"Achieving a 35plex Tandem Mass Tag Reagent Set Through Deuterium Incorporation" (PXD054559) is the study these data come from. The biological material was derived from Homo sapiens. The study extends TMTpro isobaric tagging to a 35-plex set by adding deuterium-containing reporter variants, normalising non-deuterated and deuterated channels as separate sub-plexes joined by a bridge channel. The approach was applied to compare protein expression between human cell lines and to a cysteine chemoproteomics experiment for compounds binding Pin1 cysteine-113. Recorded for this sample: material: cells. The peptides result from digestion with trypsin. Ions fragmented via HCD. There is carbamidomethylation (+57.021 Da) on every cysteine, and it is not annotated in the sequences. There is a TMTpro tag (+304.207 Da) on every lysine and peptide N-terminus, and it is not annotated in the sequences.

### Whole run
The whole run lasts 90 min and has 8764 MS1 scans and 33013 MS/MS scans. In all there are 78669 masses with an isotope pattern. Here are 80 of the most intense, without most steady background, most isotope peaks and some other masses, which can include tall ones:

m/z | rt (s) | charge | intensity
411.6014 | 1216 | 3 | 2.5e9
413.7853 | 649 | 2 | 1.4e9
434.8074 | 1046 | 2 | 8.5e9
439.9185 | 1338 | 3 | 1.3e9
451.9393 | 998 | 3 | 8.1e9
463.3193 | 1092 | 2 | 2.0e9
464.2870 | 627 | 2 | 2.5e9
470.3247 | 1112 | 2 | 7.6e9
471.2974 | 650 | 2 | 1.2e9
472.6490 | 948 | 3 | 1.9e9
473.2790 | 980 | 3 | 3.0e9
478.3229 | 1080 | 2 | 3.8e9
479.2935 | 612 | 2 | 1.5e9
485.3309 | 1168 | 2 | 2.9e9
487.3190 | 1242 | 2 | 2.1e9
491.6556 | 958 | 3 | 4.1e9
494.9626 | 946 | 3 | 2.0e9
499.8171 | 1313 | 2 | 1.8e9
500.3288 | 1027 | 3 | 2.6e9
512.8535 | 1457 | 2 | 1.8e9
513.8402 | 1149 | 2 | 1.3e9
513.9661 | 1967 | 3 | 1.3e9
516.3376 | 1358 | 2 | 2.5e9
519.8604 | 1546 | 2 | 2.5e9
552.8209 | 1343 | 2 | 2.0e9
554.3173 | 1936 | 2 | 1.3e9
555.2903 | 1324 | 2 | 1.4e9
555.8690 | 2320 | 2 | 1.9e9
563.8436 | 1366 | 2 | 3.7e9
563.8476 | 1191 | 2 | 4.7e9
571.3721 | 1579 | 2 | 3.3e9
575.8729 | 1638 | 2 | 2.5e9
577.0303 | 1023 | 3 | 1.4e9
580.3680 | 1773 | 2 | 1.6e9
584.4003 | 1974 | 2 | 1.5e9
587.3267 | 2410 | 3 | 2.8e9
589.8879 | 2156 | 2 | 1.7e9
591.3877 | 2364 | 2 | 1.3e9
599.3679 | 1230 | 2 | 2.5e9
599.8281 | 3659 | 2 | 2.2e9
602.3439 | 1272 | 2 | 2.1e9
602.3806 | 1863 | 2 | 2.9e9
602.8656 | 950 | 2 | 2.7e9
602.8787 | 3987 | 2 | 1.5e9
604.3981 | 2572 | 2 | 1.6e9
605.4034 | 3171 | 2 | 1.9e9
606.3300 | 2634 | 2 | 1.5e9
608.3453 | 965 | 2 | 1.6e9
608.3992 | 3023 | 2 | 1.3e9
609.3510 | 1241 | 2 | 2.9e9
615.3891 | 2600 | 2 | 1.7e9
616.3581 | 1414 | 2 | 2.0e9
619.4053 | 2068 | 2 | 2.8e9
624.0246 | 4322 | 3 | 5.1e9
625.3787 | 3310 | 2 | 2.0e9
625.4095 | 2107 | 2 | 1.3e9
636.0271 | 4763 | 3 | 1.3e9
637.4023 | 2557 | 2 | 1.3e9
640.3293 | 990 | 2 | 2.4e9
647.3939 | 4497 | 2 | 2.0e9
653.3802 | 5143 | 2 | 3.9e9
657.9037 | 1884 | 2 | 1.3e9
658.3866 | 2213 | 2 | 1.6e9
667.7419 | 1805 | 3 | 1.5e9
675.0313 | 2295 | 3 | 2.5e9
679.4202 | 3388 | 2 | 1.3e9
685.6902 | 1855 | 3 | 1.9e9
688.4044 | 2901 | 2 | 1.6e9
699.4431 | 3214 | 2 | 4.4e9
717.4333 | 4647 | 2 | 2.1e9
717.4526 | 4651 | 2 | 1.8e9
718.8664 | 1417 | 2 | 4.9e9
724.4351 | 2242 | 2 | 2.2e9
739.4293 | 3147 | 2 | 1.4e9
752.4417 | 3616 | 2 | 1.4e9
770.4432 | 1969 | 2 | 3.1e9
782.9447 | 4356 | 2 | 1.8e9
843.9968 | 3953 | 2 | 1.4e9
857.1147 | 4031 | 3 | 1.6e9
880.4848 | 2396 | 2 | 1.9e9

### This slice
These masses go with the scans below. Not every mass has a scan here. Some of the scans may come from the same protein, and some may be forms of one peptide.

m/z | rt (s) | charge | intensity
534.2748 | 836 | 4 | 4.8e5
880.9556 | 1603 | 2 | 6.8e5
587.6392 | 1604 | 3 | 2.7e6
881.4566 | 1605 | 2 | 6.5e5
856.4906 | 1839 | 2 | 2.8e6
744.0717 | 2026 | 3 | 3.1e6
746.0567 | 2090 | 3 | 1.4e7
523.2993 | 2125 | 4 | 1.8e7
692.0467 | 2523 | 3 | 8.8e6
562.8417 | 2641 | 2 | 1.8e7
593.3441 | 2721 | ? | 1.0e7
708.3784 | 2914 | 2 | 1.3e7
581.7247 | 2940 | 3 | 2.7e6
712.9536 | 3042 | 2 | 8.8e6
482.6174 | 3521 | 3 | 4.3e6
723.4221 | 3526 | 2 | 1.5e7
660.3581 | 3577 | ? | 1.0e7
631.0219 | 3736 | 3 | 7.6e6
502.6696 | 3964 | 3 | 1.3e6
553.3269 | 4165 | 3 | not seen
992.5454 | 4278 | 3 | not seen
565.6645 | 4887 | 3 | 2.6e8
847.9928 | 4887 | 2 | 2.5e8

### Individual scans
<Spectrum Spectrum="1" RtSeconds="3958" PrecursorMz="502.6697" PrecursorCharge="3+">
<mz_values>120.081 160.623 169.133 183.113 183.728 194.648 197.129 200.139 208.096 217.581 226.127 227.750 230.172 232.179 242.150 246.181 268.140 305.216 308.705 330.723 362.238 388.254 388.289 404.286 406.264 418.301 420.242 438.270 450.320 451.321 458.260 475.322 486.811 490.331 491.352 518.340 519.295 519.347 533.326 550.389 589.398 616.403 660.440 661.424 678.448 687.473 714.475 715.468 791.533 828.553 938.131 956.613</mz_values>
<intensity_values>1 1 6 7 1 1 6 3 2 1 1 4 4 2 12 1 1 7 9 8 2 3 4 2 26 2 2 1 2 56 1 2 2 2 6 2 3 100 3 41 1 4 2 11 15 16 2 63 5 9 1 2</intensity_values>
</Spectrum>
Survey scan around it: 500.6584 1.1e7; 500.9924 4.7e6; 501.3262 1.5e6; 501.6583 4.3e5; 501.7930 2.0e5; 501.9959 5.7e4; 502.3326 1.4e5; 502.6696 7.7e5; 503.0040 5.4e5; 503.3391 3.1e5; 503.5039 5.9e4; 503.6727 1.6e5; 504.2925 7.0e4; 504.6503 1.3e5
Best candidate: TIPVLQVK, 99%
Protein: KN motif and ankyrin repeat domain-containing protein 1 (KANK1, Q14678)
Explained peaks: 519.347 is b2+; 715.468 is b4+; 451.321 is y1+; 550.389 is y2+; 406.264 is b1+; 687.473 is a4+; 678.448 is y3+; 242.150 is LQ internal; 661.424 is y3-NH3+; 828.553 is b5+; 305.216 is whole tag; 169.133 is PV-CO internal; 491.352 is a2+; 197.129 is PV internal; 791.533 is y4+; 616.403 is b3+; 660.440 is y3-H2O+; 956.613 is b6+; 438.270 is PVLQ internal

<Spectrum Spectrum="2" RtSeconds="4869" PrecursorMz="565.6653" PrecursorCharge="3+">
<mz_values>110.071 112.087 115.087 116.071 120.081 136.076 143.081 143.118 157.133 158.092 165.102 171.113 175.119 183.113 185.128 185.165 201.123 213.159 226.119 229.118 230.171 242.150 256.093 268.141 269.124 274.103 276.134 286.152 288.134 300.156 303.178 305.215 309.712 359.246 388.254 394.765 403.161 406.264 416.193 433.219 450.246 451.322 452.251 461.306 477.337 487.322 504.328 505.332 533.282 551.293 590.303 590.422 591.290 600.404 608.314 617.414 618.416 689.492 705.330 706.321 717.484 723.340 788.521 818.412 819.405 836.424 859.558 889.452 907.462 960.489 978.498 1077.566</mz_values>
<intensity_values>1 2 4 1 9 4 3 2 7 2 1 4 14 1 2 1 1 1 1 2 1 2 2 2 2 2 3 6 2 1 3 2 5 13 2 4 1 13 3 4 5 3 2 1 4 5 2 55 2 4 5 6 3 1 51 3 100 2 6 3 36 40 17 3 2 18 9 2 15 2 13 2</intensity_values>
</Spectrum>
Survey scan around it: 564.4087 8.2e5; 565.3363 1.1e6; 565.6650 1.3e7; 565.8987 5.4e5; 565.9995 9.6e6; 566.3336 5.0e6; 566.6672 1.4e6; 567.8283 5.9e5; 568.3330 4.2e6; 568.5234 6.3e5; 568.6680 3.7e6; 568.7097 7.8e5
Best candidate: TVIVAALDGTFQR, 99%
Protein: Thymidine kinase, cytosolic (TK1, P04183)
Explained peaks: 618.416 is b3+; 505.332 is b2+; 608.314 is y5+; 723.340 is y6+; 717.484 is b4+; 836.424 is y7+; 788.521 is b5+; 907.462 is y8+; 175.119 is y1+; 406.264 is b1+; 978.498 is y9+; 859.558 is b6+; 120.081 is Imm-F; 157.133 is AL-CO internal; 590.422 is a3+; 286.152 is y2-NH3+; 705.330 is y6-H2O+; 450.246 is y3+; 487.322 is b2-H2O+; 590.303 is y5-H2O+; 477.337 is a2+; 171.113 is VA internal; 551.293 is y4+; 115.087 is AA-CO internal; 433.219 is y3-NH3+; 276.134 is FQ internal; 706.321 is y6-NH3+; 303.178 is y2+; 591.290 is y5-NH3+; 143.081 is AA internal; 818.412 is y7-H2O+; 1077.566 is y10+; 185.128 is AL internal; 158.092 is y1-NH3+; 143.118 is VA-CO internal; 889.452 is y8-H2O+; 274.103 is DGT internal; 533.282 is y4-H2O+; 689.492 is a4+; 229.118 is LD internal; 960.489 is y9-H2O+; 256.093 is DGT-H2O internal; 819.405 is y7-NH3+; 242.150 is VAA internal; 305.215 is whole tag; 112.087 is Imm-R-NH3; 300.156 is ALD internal; 201.123 is LD-CO internal; 185.165 is VI-CO internal; 600.404 is b3-H2O+; 213.159 is VI internal

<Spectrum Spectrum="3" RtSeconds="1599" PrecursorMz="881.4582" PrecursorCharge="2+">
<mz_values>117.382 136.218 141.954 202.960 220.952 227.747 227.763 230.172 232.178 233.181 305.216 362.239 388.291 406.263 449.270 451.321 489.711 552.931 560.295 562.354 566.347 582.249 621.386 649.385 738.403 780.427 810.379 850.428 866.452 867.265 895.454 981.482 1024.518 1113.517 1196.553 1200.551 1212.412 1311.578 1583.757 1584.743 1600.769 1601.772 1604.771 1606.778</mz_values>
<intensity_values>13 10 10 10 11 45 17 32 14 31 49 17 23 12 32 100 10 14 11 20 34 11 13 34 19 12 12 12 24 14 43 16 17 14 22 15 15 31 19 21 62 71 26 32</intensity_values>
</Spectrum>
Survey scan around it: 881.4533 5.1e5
Best candidate: GSLSMDQGDDK as its M+1 isotope, 98%
Protein: Signal-induced proliferation-associated 1-like protein 1 (SIPA1L1, O43166)
Explained peaks: 451.321 is y1+; 305.216 is whole tag; 895.454 is b6+; 566.347 is y2+; 649.385 is b4+; 449.270 is b2+; 866.452 is y5+; 562.354 is b3+; 738.403 is y4+; 362.239 is b1+; 981.482 is y6+; 780.427 is b5+

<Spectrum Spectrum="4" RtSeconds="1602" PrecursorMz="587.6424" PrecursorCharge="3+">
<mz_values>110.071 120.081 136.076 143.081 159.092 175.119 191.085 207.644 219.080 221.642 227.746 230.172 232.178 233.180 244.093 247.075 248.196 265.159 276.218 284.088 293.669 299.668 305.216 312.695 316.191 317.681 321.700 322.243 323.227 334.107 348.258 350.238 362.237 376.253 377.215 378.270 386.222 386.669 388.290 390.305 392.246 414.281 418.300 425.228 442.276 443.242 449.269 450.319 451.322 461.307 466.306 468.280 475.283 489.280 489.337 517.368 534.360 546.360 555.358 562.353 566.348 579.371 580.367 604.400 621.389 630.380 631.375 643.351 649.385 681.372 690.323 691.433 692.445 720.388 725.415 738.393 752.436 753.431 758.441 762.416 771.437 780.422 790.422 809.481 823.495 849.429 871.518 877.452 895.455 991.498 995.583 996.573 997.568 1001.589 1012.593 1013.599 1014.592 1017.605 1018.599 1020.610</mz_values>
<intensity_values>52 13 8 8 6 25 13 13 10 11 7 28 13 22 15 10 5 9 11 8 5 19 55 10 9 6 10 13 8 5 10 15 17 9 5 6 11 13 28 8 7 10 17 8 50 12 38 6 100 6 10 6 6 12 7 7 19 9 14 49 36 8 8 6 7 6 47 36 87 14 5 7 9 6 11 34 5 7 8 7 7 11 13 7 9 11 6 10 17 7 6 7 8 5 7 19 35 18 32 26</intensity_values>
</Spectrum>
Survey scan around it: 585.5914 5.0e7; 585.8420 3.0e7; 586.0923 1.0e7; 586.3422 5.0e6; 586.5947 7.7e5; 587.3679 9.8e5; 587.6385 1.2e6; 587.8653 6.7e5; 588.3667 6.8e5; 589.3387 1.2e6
Best candidate: GSLSMDQGDDK, 90%
Protein: Signal-induced proliferation-associated 1-like protein 1 (SIPA1L1, O43166)
Explained peaks: 451.322 is y1+; 649.385 is b4+; 305.216 is whole tag; 562.353 is b3+; 631.375 is b4-H2O+; 449.269 is b2+; 566.348 is y2+; 738.393 is y4+; 534.360 is a3+; 895.455 is b6+; 362.237 is b1+; 681.372 is y3+; 780.422 is b5+; 849.429 is y5-NH3+; 621.389 is a4+; 762.416 is b5-H2O+; 720.388 is y4-H2O+; 752.436 is a5+; 334.107 is SMD internal

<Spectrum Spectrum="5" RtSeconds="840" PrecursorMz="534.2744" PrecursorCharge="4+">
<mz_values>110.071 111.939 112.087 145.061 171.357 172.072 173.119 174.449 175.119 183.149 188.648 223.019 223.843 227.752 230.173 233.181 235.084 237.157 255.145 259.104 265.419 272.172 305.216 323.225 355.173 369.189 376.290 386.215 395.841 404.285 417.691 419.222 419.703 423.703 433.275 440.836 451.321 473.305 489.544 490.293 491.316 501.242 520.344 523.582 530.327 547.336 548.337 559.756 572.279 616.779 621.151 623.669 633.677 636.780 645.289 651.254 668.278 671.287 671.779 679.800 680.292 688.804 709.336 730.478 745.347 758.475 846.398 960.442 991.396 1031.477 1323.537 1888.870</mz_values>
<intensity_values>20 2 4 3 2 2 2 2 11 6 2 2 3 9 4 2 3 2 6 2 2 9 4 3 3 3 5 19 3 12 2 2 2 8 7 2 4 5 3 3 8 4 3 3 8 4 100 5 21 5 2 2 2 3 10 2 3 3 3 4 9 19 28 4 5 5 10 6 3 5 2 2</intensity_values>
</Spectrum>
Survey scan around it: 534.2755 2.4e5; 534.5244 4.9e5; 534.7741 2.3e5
Best candidate: VSGPLSGNSANHHADNPR, 99%
Protein: Nipped-B-like protein (NIPBL, Q6KC79)
Explained peaks: 548.337 is b3+; 709.336 is y6+; 572.279 is y5+; 110.071 is Imm-H; 688.804 is y13++; 386.215 is y3+; 404.285 is b1+; 175.119 is y1+; 846.398 is y7+; 645.289 is y12++; 680.292 is y13-NH3++; 272.172 is y2+; 491.316 is b2+; 530.327 is b3-H2O+; 423.703 is y7++; 255.145 is y2-NH3+; 960.442 is y8+; 473.305 is b2-H2O+; 616.779 is y11++; 758.475 is b5+; 559.756 is y10++; 376.290 is a1+; 1031.477 is y9+; 745.347 is y14++; 112.087 is Imm-R-NH3; 730.478 is a5+; 679.800 is y13-H2O++; 305.216 is whole tag; 501.242 is y4+; 355.173 is y6++; 369.189 is y3-NH3+; 636.780 is y12-NH3++; 520.344 is a3+; 145.061 is SG internal; 172.072 is GN internal; 259.104 is SGN internal

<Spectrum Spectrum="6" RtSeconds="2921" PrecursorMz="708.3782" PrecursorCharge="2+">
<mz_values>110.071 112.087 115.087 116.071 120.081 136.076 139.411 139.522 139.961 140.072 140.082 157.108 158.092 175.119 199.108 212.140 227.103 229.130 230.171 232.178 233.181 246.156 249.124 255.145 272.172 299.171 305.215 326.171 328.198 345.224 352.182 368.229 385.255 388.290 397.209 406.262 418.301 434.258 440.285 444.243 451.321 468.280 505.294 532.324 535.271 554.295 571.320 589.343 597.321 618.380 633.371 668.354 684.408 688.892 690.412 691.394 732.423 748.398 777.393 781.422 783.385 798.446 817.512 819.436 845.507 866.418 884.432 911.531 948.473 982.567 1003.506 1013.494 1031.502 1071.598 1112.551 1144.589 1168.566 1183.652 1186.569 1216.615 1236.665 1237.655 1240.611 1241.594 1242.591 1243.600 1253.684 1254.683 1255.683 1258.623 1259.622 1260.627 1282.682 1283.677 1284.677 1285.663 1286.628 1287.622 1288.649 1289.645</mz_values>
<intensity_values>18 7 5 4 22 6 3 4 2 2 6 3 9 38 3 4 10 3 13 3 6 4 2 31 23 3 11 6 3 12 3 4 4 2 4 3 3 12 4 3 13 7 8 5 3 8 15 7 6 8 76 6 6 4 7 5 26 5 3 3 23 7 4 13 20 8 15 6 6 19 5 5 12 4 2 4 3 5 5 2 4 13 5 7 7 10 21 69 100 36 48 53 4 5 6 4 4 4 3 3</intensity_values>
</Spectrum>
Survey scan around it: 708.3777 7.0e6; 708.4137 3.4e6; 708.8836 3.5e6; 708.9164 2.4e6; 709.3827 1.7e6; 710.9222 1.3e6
Best candidate: YEADTFLPR, 99%
Protein: Helicase SRCAP (SRCAP, Q6ZRS2)
Explained peaks: 633.371 is y5+; 175.119 is y1+; 255.145 is y2-NH3+; 783.385 is b4+; 272.172 is y2+; 120.081 is Imm-F; 884.432 is b5+; 819.436 is y7+; 1031.502 is b6+; 305.215 is whole tag; 158.092 is y1-NH3+; 866.418 is b5-H2O+; 468.280 is b1+; 112.087 is Imm-R-NH3; 597.321 is b2+; 668.354 is b3+; 136.076 is Imm-Y; 948.473 is y8+; 532.324 is y4+; 1003.506 is a6+; 748.398 is y6+; 1013.494 is b6-H2O+; 385.255 is y3+; 368.229 is y3-NH3+; 440.285 is a1+; 1144.589 is b7+; 157.108 is y1-H2O+

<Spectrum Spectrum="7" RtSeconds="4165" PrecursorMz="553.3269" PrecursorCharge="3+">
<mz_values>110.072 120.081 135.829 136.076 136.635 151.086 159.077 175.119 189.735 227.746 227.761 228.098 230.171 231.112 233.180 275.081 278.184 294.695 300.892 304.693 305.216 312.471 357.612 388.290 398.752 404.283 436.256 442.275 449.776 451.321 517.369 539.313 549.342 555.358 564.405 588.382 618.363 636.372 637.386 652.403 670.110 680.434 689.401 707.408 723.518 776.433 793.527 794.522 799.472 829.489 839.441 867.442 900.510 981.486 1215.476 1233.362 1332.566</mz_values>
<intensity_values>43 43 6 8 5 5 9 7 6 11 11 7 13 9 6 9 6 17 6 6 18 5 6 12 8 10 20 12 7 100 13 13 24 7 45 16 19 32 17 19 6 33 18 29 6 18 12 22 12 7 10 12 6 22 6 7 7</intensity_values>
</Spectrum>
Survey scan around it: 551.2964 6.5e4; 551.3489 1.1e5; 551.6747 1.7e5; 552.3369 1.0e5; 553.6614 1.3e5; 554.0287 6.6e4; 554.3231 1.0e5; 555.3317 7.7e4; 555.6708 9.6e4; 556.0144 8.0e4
Best candidate: MLSACNLLK, 99%
Protein: KN motif and ankyrin repeat domain-containing protein 1 (KANK1, Q14678)
Explained peaks: 451.321 is y1+; 564.405 is y2+; 636.372 is b3+; 707.408 is b4+; 549.342 is b2+; 981.486 is b6+; 436.256 is b1+; 618.363 is b3-H2O+; 305.216 is whole tag; 689.401 is b4-H2O+; 867.442 is b5+; 839.441 is a5+; 829.489 is precursor++

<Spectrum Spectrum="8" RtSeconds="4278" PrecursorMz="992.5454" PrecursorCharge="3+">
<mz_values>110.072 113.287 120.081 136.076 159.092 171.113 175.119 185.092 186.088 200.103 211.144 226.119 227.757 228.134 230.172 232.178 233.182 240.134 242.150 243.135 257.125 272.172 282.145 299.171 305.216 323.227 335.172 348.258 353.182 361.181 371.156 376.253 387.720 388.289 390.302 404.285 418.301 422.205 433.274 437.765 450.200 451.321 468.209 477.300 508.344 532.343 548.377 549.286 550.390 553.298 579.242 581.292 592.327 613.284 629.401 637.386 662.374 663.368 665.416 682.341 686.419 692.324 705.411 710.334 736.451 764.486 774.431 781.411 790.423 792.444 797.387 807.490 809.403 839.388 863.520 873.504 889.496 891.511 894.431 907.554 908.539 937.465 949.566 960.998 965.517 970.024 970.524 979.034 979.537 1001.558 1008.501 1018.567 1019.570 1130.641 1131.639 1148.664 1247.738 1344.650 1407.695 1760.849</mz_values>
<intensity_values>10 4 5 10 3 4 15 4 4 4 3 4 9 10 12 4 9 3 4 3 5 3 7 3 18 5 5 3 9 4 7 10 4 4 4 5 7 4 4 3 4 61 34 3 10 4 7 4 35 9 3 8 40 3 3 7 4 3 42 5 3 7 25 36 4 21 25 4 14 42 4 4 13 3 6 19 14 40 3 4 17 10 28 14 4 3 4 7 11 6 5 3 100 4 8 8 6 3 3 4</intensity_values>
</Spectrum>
Best candidate: ATDLSVQPPSADLEVQAGQVDVK, 99%
Protein: Protein AHNAK2 (AHNAK2, Q8IVF2)
Explained peaks: 1019.570 is b7+; 451.321 is y1+; 792.444 is b5+; 665.416 is y3+; 592.327 is b3+; 891.511 is b6+; 550.390 is y2+; 468.209 is PPSAD internal; 949.566 is y6+; 705.411 is b4+; 774.431 is b5-H2O+; 764.486 is y4+; 873.504 is b6-H2O+; 305.216 is whole tag; 979.537 is y16++ iso1; 228.134 is VQ internal; 376.253 is b1+; 353.182 is PPSA internal; 1131.639 is y8-NH3+; 581.292 is PPSADL internal; 1148.664 is y8+; 979.034 is y16++; 371.156 is PSAD internal; 282.145 is PPS internal; 1001.558 is b7-H2O+; 863.520 is a6+; 1247.738 is y9+; 257.125 is QAG internal; 970.524 is y16-NH3++; 186.088 is GQ internal; 226.119 is QP internal; 200.103 is QA internal; 1130.641 is y8-H2O+; 185.092 is PS internal; 299.171 is VQA internal; 243.135 is LE internal; 348.258 is a1+; 970.024 is y16-H2O++; 477.300 is b2+; 613.284 is PSADLE internal

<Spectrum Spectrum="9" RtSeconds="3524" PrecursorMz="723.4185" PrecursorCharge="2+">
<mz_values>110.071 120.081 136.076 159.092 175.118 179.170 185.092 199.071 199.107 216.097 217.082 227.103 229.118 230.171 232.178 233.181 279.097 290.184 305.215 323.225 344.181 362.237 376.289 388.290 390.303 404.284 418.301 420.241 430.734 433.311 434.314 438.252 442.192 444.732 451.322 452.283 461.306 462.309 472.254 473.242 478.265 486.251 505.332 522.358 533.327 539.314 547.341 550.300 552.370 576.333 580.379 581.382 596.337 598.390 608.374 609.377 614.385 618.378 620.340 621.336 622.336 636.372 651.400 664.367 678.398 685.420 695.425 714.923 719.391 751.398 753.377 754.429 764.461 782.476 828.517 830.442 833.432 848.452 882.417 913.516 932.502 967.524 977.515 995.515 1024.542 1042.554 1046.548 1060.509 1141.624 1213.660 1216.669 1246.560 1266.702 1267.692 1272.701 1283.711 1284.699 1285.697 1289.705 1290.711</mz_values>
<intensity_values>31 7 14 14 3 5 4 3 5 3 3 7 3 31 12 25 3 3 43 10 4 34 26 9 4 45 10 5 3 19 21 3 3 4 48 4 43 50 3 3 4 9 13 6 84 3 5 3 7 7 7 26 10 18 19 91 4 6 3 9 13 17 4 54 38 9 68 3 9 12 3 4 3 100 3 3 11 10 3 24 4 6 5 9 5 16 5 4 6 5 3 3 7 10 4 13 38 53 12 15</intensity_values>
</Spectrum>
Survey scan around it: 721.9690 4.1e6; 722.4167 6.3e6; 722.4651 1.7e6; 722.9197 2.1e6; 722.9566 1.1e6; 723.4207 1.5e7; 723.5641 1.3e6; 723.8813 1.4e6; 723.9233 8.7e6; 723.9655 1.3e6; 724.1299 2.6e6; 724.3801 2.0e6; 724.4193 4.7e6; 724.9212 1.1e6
Best candidate: VEMPSFK, 99%
Protein: Protein AHNAK2 (AHNAK2, Q8IVF2)
Explained peaks: 782.476 is y4+; 533.327 is b2+; 664.367 is b3+; 451.322 is y1+; 404.284 is b1+; 305.215 is whole tag; 376.289 is a1+; 913.516 is y5+; 433.311 is y1-H2O+; 598.390 is y2+; 636.372 is a3+; 1042.554 is y6+; 505.332 is a2+; 848.452 is b5+; 685.420 is y3+; 995.515 is b6+; 120.081 is Imm-F; 580.379 is y2-H2O+; 967.524 is a6+; 977.515 is b6-H2O+; 1024.542 is y6-H2O+; 830.442 is b5-H2O+; 764.461 is y4-H2O+

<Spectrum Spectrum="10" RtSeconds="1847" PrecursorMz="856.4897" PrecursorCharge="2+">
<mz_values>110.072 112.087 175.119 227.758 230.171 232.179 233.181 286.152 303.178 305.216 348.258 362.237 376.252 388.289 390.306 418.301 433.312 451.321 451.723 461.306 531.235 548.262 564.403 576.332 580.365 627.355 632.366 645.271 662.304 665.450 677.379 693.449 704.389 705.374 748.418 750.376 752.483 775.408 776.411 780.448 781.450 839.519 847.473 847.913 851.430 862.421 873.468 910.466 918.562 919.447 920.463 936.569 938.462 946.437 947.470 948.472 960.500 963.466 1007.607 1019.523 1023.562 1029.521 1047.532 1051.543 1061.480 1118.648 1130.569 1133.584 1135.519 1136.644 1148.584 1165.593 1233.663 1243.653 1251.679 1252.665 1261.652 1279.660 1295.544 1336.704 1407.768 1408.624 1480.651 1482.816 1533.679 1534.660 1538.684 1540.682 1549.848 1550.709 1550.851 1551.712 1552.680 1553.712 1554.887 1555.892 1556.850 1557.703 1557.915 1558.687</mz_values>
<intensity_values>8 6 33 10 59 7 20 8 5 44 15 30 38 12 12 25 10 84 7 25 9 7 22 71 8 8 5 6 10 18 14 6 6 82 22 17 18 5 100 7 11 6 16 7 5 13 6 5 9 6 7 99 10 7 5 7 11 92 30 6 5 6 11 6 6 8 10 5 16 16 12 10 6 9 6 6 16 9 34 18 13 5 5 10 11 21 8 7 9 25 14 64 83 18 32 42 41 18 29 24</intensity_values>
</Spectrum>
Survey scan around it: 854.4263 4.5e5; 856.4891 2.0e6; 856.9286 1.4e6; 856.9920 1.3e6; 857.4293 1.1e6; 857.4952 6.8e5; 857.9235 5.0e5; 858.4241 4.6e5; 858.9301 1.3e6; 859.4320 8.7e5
Best candidate: GVDEAPSSTLK, 99%
Protein: Helicase SRCAP (SRCAP, Q6ZRS2)
Explained peaks: 776.411 is b5+; 936.569 is y6+; 451.321 is y1+; 705.374 is b4+; 576.332 is b3+; 305.216 is whole tag; 362.237 is b1+; 1007.607 is y7+; 461.306 is b2+; 564.403 is y2+; 748.418 is a5+; 665.450 is y3+; 752.483 is y4+; 1261.652 is b10+; 1136.644 is y8+; 847.473 is precursor-H2O++; 677.379 is a4+; 1148.584 is b9+; 1047.532 is b8+; 960.500 is b7+; 1130.569 is b9-H2O+; 433.312 is a2+; 918.562 is y6-H2O+; 1243.653 is b10-H2O+; 1118.648 is y8-H2O+; 873.468 is b6+; 839.519 is y5+; 1029.521 is b8-H2O+; 1233.663 is y9-H2O+; 1251.679 is y9+

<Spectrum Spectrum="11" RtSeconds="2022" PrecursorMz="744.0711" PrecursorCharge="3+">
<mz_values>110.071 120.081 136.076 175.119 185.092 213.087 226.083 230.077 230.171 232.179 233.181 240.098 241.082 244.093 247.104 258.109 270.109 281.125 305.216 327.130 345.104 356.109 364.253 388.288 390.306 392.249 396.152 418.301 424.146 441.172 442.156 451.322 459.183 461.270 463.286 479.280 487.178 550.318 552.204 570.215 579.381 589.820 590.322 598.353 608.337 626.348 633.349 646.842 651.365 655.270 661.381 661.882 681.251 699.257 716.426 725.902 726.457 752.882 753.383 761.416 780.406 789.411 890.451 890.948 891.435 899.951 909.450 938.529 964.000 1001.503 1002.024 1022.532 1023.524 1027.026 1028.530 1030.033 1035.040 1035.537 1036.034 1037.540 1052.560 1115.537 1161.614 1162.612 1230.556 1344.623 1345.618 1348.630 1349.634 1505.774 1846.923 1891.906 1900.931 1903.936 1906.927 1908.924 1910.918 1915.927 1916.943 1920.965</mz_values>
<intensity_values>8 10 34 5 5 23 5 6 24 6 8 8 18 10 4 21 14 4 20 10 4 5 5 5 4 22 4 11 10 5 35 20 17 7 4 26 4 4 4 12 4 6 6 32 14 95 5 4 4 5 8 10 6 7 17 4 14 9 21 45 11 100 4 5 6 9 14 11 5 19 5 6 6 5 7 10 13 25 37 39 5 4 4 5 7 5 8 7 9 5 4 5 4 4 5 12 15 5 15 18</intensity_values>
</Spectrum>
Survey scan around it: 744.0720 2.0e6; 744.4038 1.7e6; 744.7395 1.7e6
Best candidate: SASTEELRNPDFQK, 99%
Protein: KN motif and ankyrin repeat domain-containing protein 1 (KANK1, Q14678)
Explained peaks: 1035.537 is y6-NH3+; 392.249 is b1+; 451.322 is y1+; 305.216 is whole tag; 909.450 is b6+; 726.457 is y3+; 938.529 is y5+; 780.406 is b5+; 661.882 is y8++ iso1; 120.081 is Imm-F; 752.882 is b11++; 661.381 is y8++; 590.322 is b8++ iso1; 589.820 is b8++; 1022.532 is b7+; 891.435 is b6-H2O+; 633.349 is b4-H2O+; 1052.560 is y6+; 364.253 is a1+; 1162.612 is b8-NH3+ iso1; 890.948 is b13++ iso1; 646.842 is b9++; 1161.614 is b8-NH3+; 463.286 is b2+; 550.318 is b3+; 579.381 is y2+; 651.365 is b4+; 890.451 is b13++; 725.902 is y9++

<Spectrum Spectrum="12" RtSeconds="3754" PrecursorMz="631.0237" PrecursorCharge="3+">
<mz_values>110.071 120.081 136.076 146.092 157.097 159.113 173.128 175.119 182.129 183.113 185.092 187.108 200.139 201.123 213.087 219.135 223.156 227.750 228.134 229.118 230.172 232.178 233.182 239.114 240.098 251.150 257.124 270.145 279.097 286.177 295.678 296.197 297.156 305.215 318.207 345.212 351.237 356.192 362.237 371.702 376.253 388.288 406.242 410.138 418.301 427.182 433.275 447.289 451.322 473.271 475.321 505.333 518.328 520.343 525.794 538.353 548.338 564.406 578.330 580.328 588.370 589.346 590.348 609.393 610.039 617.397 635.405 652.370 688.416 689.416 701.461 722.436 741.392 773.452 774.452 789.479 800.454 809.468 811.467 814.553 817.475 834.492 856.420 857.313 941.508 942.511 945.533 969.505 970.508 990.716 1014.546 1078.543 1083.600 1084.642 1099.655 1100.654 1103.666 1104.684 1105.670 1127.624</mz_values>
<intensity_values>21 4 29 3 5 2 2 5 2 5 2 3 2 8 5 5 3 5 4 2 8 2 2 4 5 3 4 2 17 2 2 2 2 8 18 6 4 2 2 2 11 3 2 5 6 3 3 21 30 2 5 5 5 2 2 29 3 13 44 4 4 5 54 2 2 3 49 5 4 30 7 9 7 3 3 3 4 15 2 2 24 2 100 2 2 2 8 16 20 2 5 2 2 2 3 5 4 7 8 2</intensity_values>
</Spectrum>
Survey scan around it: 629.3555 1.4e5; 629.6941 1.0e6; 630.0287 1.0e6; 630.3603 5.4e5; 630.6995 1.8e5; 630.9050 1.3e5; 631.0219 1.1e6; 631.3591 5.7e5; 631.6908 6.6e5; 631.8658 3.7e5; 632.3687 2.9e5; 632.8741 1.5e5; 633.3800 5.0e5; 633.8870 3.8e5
Best candidate: AAMYDIISSPSK, 99%
Protein: Nipped-B-like protein (NIPBL, Q6KC79)
Explained peaks: 856.420 is b5+; 635.405 is y3+; 578.330 is b3+; 451.322 is y1+; 538.353 is y2+; 136.076 is Imm-Y; 447.289 is b2+; 318.207 is y3++; 279.097 is YD internal; 969.505 is b6+; 809.468 is y5+; 376.253 is b1+; 722.436 is y4+; 201.123 is IS internal; 305.215 is whole tag; 741.392 is b4+; 157.097 is SP-CO internal; 183.113 is IS-H2O internal; 518.328 is y7++; 410.138 is MYD internal; 617.397 is y3-H2O+; 185.092 is SP internal; 942.511 is a6+ iso1; 229.118 is DI internal; 941.508 is a6+; 520.343 is y2-H2O+; 173.128 is IS-CO internal

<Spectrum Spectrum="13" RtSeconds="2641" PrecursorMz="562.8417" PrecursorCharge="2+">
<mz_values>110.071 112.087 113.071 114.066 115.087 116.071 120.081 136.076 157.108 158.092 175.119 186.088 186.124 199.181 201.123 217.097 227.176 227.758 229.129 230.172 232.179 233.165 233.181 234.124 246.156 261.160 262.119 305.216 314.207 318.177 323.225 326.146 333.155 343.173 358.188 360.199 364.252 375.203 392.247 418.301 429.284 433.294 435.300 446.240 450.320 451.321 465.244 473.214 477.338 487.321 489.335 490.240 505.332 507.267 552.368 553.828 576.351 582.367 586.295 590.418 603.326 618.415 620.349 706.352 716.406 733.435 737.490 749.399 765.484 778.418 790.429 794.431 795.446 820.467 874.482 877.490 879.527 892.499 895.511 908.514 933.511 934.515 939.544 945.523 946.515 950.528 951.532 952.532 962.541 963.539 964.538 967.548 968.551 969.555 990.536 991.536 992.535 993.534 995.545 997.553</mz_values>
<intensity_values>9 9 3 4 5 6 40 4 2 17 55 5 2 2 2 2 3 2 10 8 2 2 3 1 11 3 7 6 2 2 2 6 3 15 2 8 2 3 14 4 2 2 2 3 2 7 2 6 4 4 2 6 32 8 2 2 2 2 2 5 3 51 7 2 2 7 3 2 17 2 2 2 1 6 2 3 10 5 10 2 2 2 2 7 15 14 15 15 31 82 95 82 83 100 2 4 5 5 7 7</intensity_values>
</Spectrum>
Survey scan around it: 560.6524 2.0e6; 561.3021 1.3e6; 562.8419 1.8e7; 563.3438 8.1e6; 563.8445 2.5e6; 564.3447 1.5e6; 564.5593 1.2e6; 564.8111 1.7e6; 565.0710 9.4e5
Best candidate: SLLFNAR, 99%
Protein: Nipped-B-like protein (NIPBL, Q6KC79)
Explained peaks: 175.119 is y1+; 618.415 is b3+; 120.081 is Imm-F; 505.332 is b2+; 765.484 is b4+; 158.092 is y1-NH3+; 343.173 is y3-NH3+; 392.247 is b1+; 246.156 is y2+; 879.527 is b5+; 229.129 is y2-NH3+; 112.087 is Imm-R-NH3; 507.267 is y4+; 360.199 is y3+; 733.435 is y6+; 620.349 is y5+; 490.240 is y4-NH3+; 305.216 is whole tag; 590.418 is a3+; 477.338 is a2+; 487.321 is b2-H2O+; 375.203 is LFN internal; 737.490 is a4+; 333.155 is FNA internal; 603.326 is y5-NH3+; 446.240 is LFNA internal; 364.252 is a1+; 157.108 is y1-H2O+; 716.406 is y6-NH3+

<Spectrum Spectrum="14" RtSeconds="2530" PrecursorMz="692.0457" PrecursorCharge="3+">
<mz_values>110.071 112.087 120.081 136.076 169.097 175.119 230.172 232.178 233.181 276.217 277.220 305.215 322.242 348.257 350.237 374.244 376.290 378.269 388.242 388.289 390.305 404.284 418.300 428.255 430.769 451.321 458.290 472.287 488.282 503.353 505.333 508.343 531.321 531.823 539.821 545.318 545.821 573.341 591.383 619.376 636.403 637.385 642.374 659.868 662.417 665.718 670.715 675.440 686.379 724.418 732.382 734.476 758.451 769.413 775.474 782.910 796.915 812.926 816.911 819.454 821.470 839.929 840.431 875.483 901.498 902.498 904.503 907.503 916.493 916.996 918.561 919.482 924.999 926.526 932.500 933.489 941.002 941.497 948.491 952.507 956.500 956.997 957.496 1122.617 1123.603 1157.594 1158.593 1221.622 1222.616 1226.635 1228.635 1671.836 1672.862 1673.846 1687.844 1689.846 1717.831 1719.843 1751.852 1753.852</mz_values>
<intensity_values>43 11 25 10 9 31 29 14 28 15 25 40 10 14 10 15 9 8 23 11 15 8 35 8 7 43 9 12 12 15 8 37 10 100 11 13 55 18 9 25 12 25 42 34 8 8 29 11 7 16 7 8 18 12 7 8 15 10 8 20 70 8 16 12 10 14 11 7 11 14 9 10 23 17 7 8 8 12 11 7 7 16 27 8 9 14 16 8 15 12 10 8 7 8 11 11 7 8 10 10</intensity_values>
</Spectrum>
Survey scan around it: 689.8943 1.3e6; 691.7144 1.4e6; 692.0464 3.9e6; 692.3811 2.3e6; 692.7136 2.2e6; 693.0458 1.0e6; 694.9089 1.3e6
Best candidate: unassigned

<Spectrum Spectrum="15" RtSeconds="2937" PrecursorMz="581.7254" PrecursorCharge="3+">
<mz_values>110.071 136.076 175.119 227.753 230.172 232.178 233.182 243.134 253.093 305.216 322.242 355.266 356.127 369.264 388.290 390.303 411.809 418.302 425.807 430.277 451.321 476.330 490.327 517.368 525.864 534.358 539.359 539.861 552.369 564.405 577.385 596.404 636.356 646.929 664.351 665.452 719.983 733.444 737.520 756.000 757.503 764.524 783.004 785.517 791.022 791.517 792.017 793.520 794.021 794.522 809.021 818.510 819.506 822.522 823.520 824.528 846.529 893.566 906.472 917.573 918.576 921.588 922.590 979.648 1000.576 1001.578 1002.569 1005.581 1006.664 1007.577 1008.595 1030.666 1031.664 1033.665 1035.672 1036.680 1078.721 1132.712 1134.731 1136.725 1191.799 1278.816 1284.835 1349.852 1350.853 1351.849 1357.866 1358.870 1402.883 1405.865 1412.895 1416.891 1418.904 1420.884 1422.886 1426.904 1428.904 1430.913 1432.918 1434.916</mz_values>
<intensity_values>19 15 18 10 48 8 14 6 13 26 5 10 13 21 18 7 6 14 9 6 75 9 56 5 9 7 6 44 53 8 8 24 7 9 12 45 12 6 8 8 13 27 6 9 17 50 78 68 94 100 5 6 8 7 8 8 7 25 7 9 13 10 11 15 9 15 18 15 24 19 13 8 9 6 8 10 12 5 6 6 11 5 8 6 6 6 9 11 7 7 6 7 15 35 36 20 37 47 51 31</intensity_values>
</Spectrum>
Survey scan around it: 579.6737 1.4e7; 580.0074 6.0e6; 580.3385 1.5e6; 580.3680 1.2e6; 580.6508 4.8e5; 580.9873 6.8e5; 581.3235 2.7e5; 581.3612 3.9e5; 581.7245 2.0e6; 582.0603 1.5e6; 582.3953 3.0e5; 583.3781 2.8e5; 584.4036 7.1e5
Best candidate: KLEVLTK, 99%
Protein: Progesterone-induced-blocking factor 1 (PIBF1, Q8WXW3)
Explained peaks: 451.321 is y1+; 490.327 is b3++; 552.369 is y2+; 665.452 is y3+; 539.861 is b4++; 764.524 is y4+; 305.216 is whole tag; 893.566 is y5+; 596.404 is b5++; 369.264 is b1++; 979.648 is b3+; 1078.721 is b4+; 1191.799 is b5+; 425.807 is b2++; 646.929 is b6++; 737.520 is b1+; 534.358 is y2-H2O+

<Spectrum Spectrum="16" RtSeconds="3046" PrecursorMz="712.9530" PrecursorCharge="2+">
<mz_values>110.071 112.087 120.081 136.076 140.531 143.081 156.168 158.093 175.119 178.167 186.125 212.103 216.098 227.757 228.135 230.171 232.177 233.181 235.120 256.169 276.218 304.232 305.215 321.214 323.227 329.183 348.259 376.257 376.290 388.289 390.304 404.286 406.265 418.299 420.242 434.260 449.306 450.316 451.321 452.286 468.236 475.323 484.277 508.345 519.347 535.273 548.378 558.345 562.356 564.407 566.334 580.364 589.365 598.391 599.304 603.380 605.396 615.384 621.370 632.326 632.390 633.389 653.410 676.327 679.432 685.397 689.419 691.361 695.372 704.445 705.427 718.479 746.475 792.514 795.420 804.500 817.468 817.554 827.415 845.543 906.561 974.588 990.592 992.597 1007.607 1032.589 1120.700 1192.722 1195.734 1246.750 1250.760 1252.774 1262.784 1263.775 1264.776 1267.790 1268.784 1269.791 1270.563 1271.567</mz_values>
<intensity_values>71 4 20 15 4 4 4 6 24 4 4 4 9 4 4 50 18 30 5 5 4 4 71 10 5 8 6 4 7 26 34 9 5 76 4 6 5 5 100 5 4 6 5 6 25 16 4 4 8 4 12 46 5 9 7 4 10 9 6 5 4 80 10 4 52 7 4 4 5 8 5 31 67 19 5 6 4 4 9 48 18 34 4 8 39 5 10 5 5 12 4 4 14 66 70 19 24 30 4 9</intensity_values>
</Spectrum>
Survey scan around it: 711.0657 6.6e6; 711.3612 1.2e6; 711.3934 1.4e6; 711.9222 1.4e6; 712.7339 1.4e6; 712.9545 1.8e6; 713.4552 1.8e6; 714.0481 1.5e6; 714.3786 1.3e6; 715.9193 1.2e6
Best candidate: ITNLVEK, 75%; LTNIVEK, 15%
The I/L forms fit the peaks equally well.
Protein: Receptor-type tyrosine-protein phosphatase gamma (PTPRG, P23470) (or a close relative)
Explained peaks for the first candidate: 451.321 is y1+; 633.389 is b3+; 418.299 is b1+; 305.215 is whole tag; 746.475 is b4+; 679.432 is y3+; 845.543 is b5+; 580.364 is y2+; 1007.607 is y6+; 974.588 is b6+; 390.304 is a1+; 718.479 is a4+; 519.347 is b2+; 792.514 is y4+; 906.561 is y5+; 605.396 is a3+; 615.384 is b3-H2O+; 216.098 is TN internal; 329.183 is TNL internal; 562.356 is y2-H2O+; 704.445 is precursor-NH3++; 817.554 is a5+; 228.135 is NL internal

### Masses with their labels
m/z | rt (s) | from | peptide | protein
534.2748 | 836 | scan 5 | VSGPLSGNSANHHADNPR | NIPBL
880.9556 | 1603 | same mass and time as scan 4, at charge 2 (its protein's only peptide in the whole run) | GSLSMDQGDDK | SIPA1L1 (rests on one peptide)
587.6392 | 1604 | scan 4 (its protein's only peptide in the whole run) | GSLSMDQGDDK | SIPA1L1 (rests on one peptide)
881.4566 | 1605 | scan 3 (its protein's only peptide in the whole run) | GSLSMDQGDDK as its M+1 isotope | SIPA1L1 (rests on one peptide)
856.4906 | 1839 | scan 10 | GVDEAPSSTLK | SRCAP
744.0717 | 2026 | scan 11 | SASTEELRNPDFQK | KANK1
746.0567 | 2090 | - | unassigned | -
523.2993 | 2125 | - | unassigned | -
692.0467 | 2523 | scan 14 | unassigned | -
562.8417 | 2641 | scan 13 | SLLFNAR | NIPBL
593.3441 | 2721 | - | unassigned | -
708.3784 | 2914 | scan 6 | YEADTFLPR | SRCAP
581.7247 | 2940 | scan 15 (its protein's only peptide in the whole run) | KLEVLTK | PIBF1 (rests on one peptide)
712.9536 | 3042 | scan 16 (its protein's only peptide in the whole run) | ITNLVEK (I or L uncertain) | PTPRG (or a close relative) (rests on one peptide)
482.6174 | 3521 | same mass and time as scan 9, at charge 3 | VEMPSFK | AHNAK2
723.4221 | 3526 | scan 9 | VEMPSFK | AHNAK2
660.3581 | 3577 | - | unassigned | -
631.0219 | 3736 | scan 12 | AAMYDIISSPSK | NIPBL
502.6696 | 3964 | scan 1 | TIPVLQVK | KANK1
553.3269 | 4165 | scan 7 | MLSACNLLK | KANK1
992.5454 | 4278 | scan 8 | ATDLSVQPPSADLEVQAGQVDVK | AHNAK2
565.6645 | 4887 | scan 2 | TVIVAALDGTFQR | TK1
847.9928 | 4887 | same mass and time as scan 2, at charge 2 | TVIVAALDGTFQR | TK1

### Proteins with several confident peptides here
- Scans 1, 7 and 11: 3 peptides of KN motif and ankyrin repeat domain-containing protein 1 (KANK1, Q14678). These scans cover residues 283-290, 879-892 and 1089-1097 of its 1352 residues.
- Scans 5, 12 and 13: 3 peptides of Nipped-B-like protein (NIPBL, Q6KC79). These scans cover residues 39-45, 223-240 and 342-353 of its 2804 residues.
- Scans 6 and 10: 2 peptides of Helicase SRCAP (SRCAP, Q6ZRS2). These scans cover residues 958-966 and 2876-2886 of its 3230 residues.
- Scans 8 and 9: 2 peptides of Protein AHNAK2 (AHNAK2, Q8IVF2). These scans cover residues 919-925 and 4013-4035 of its 5795 residues.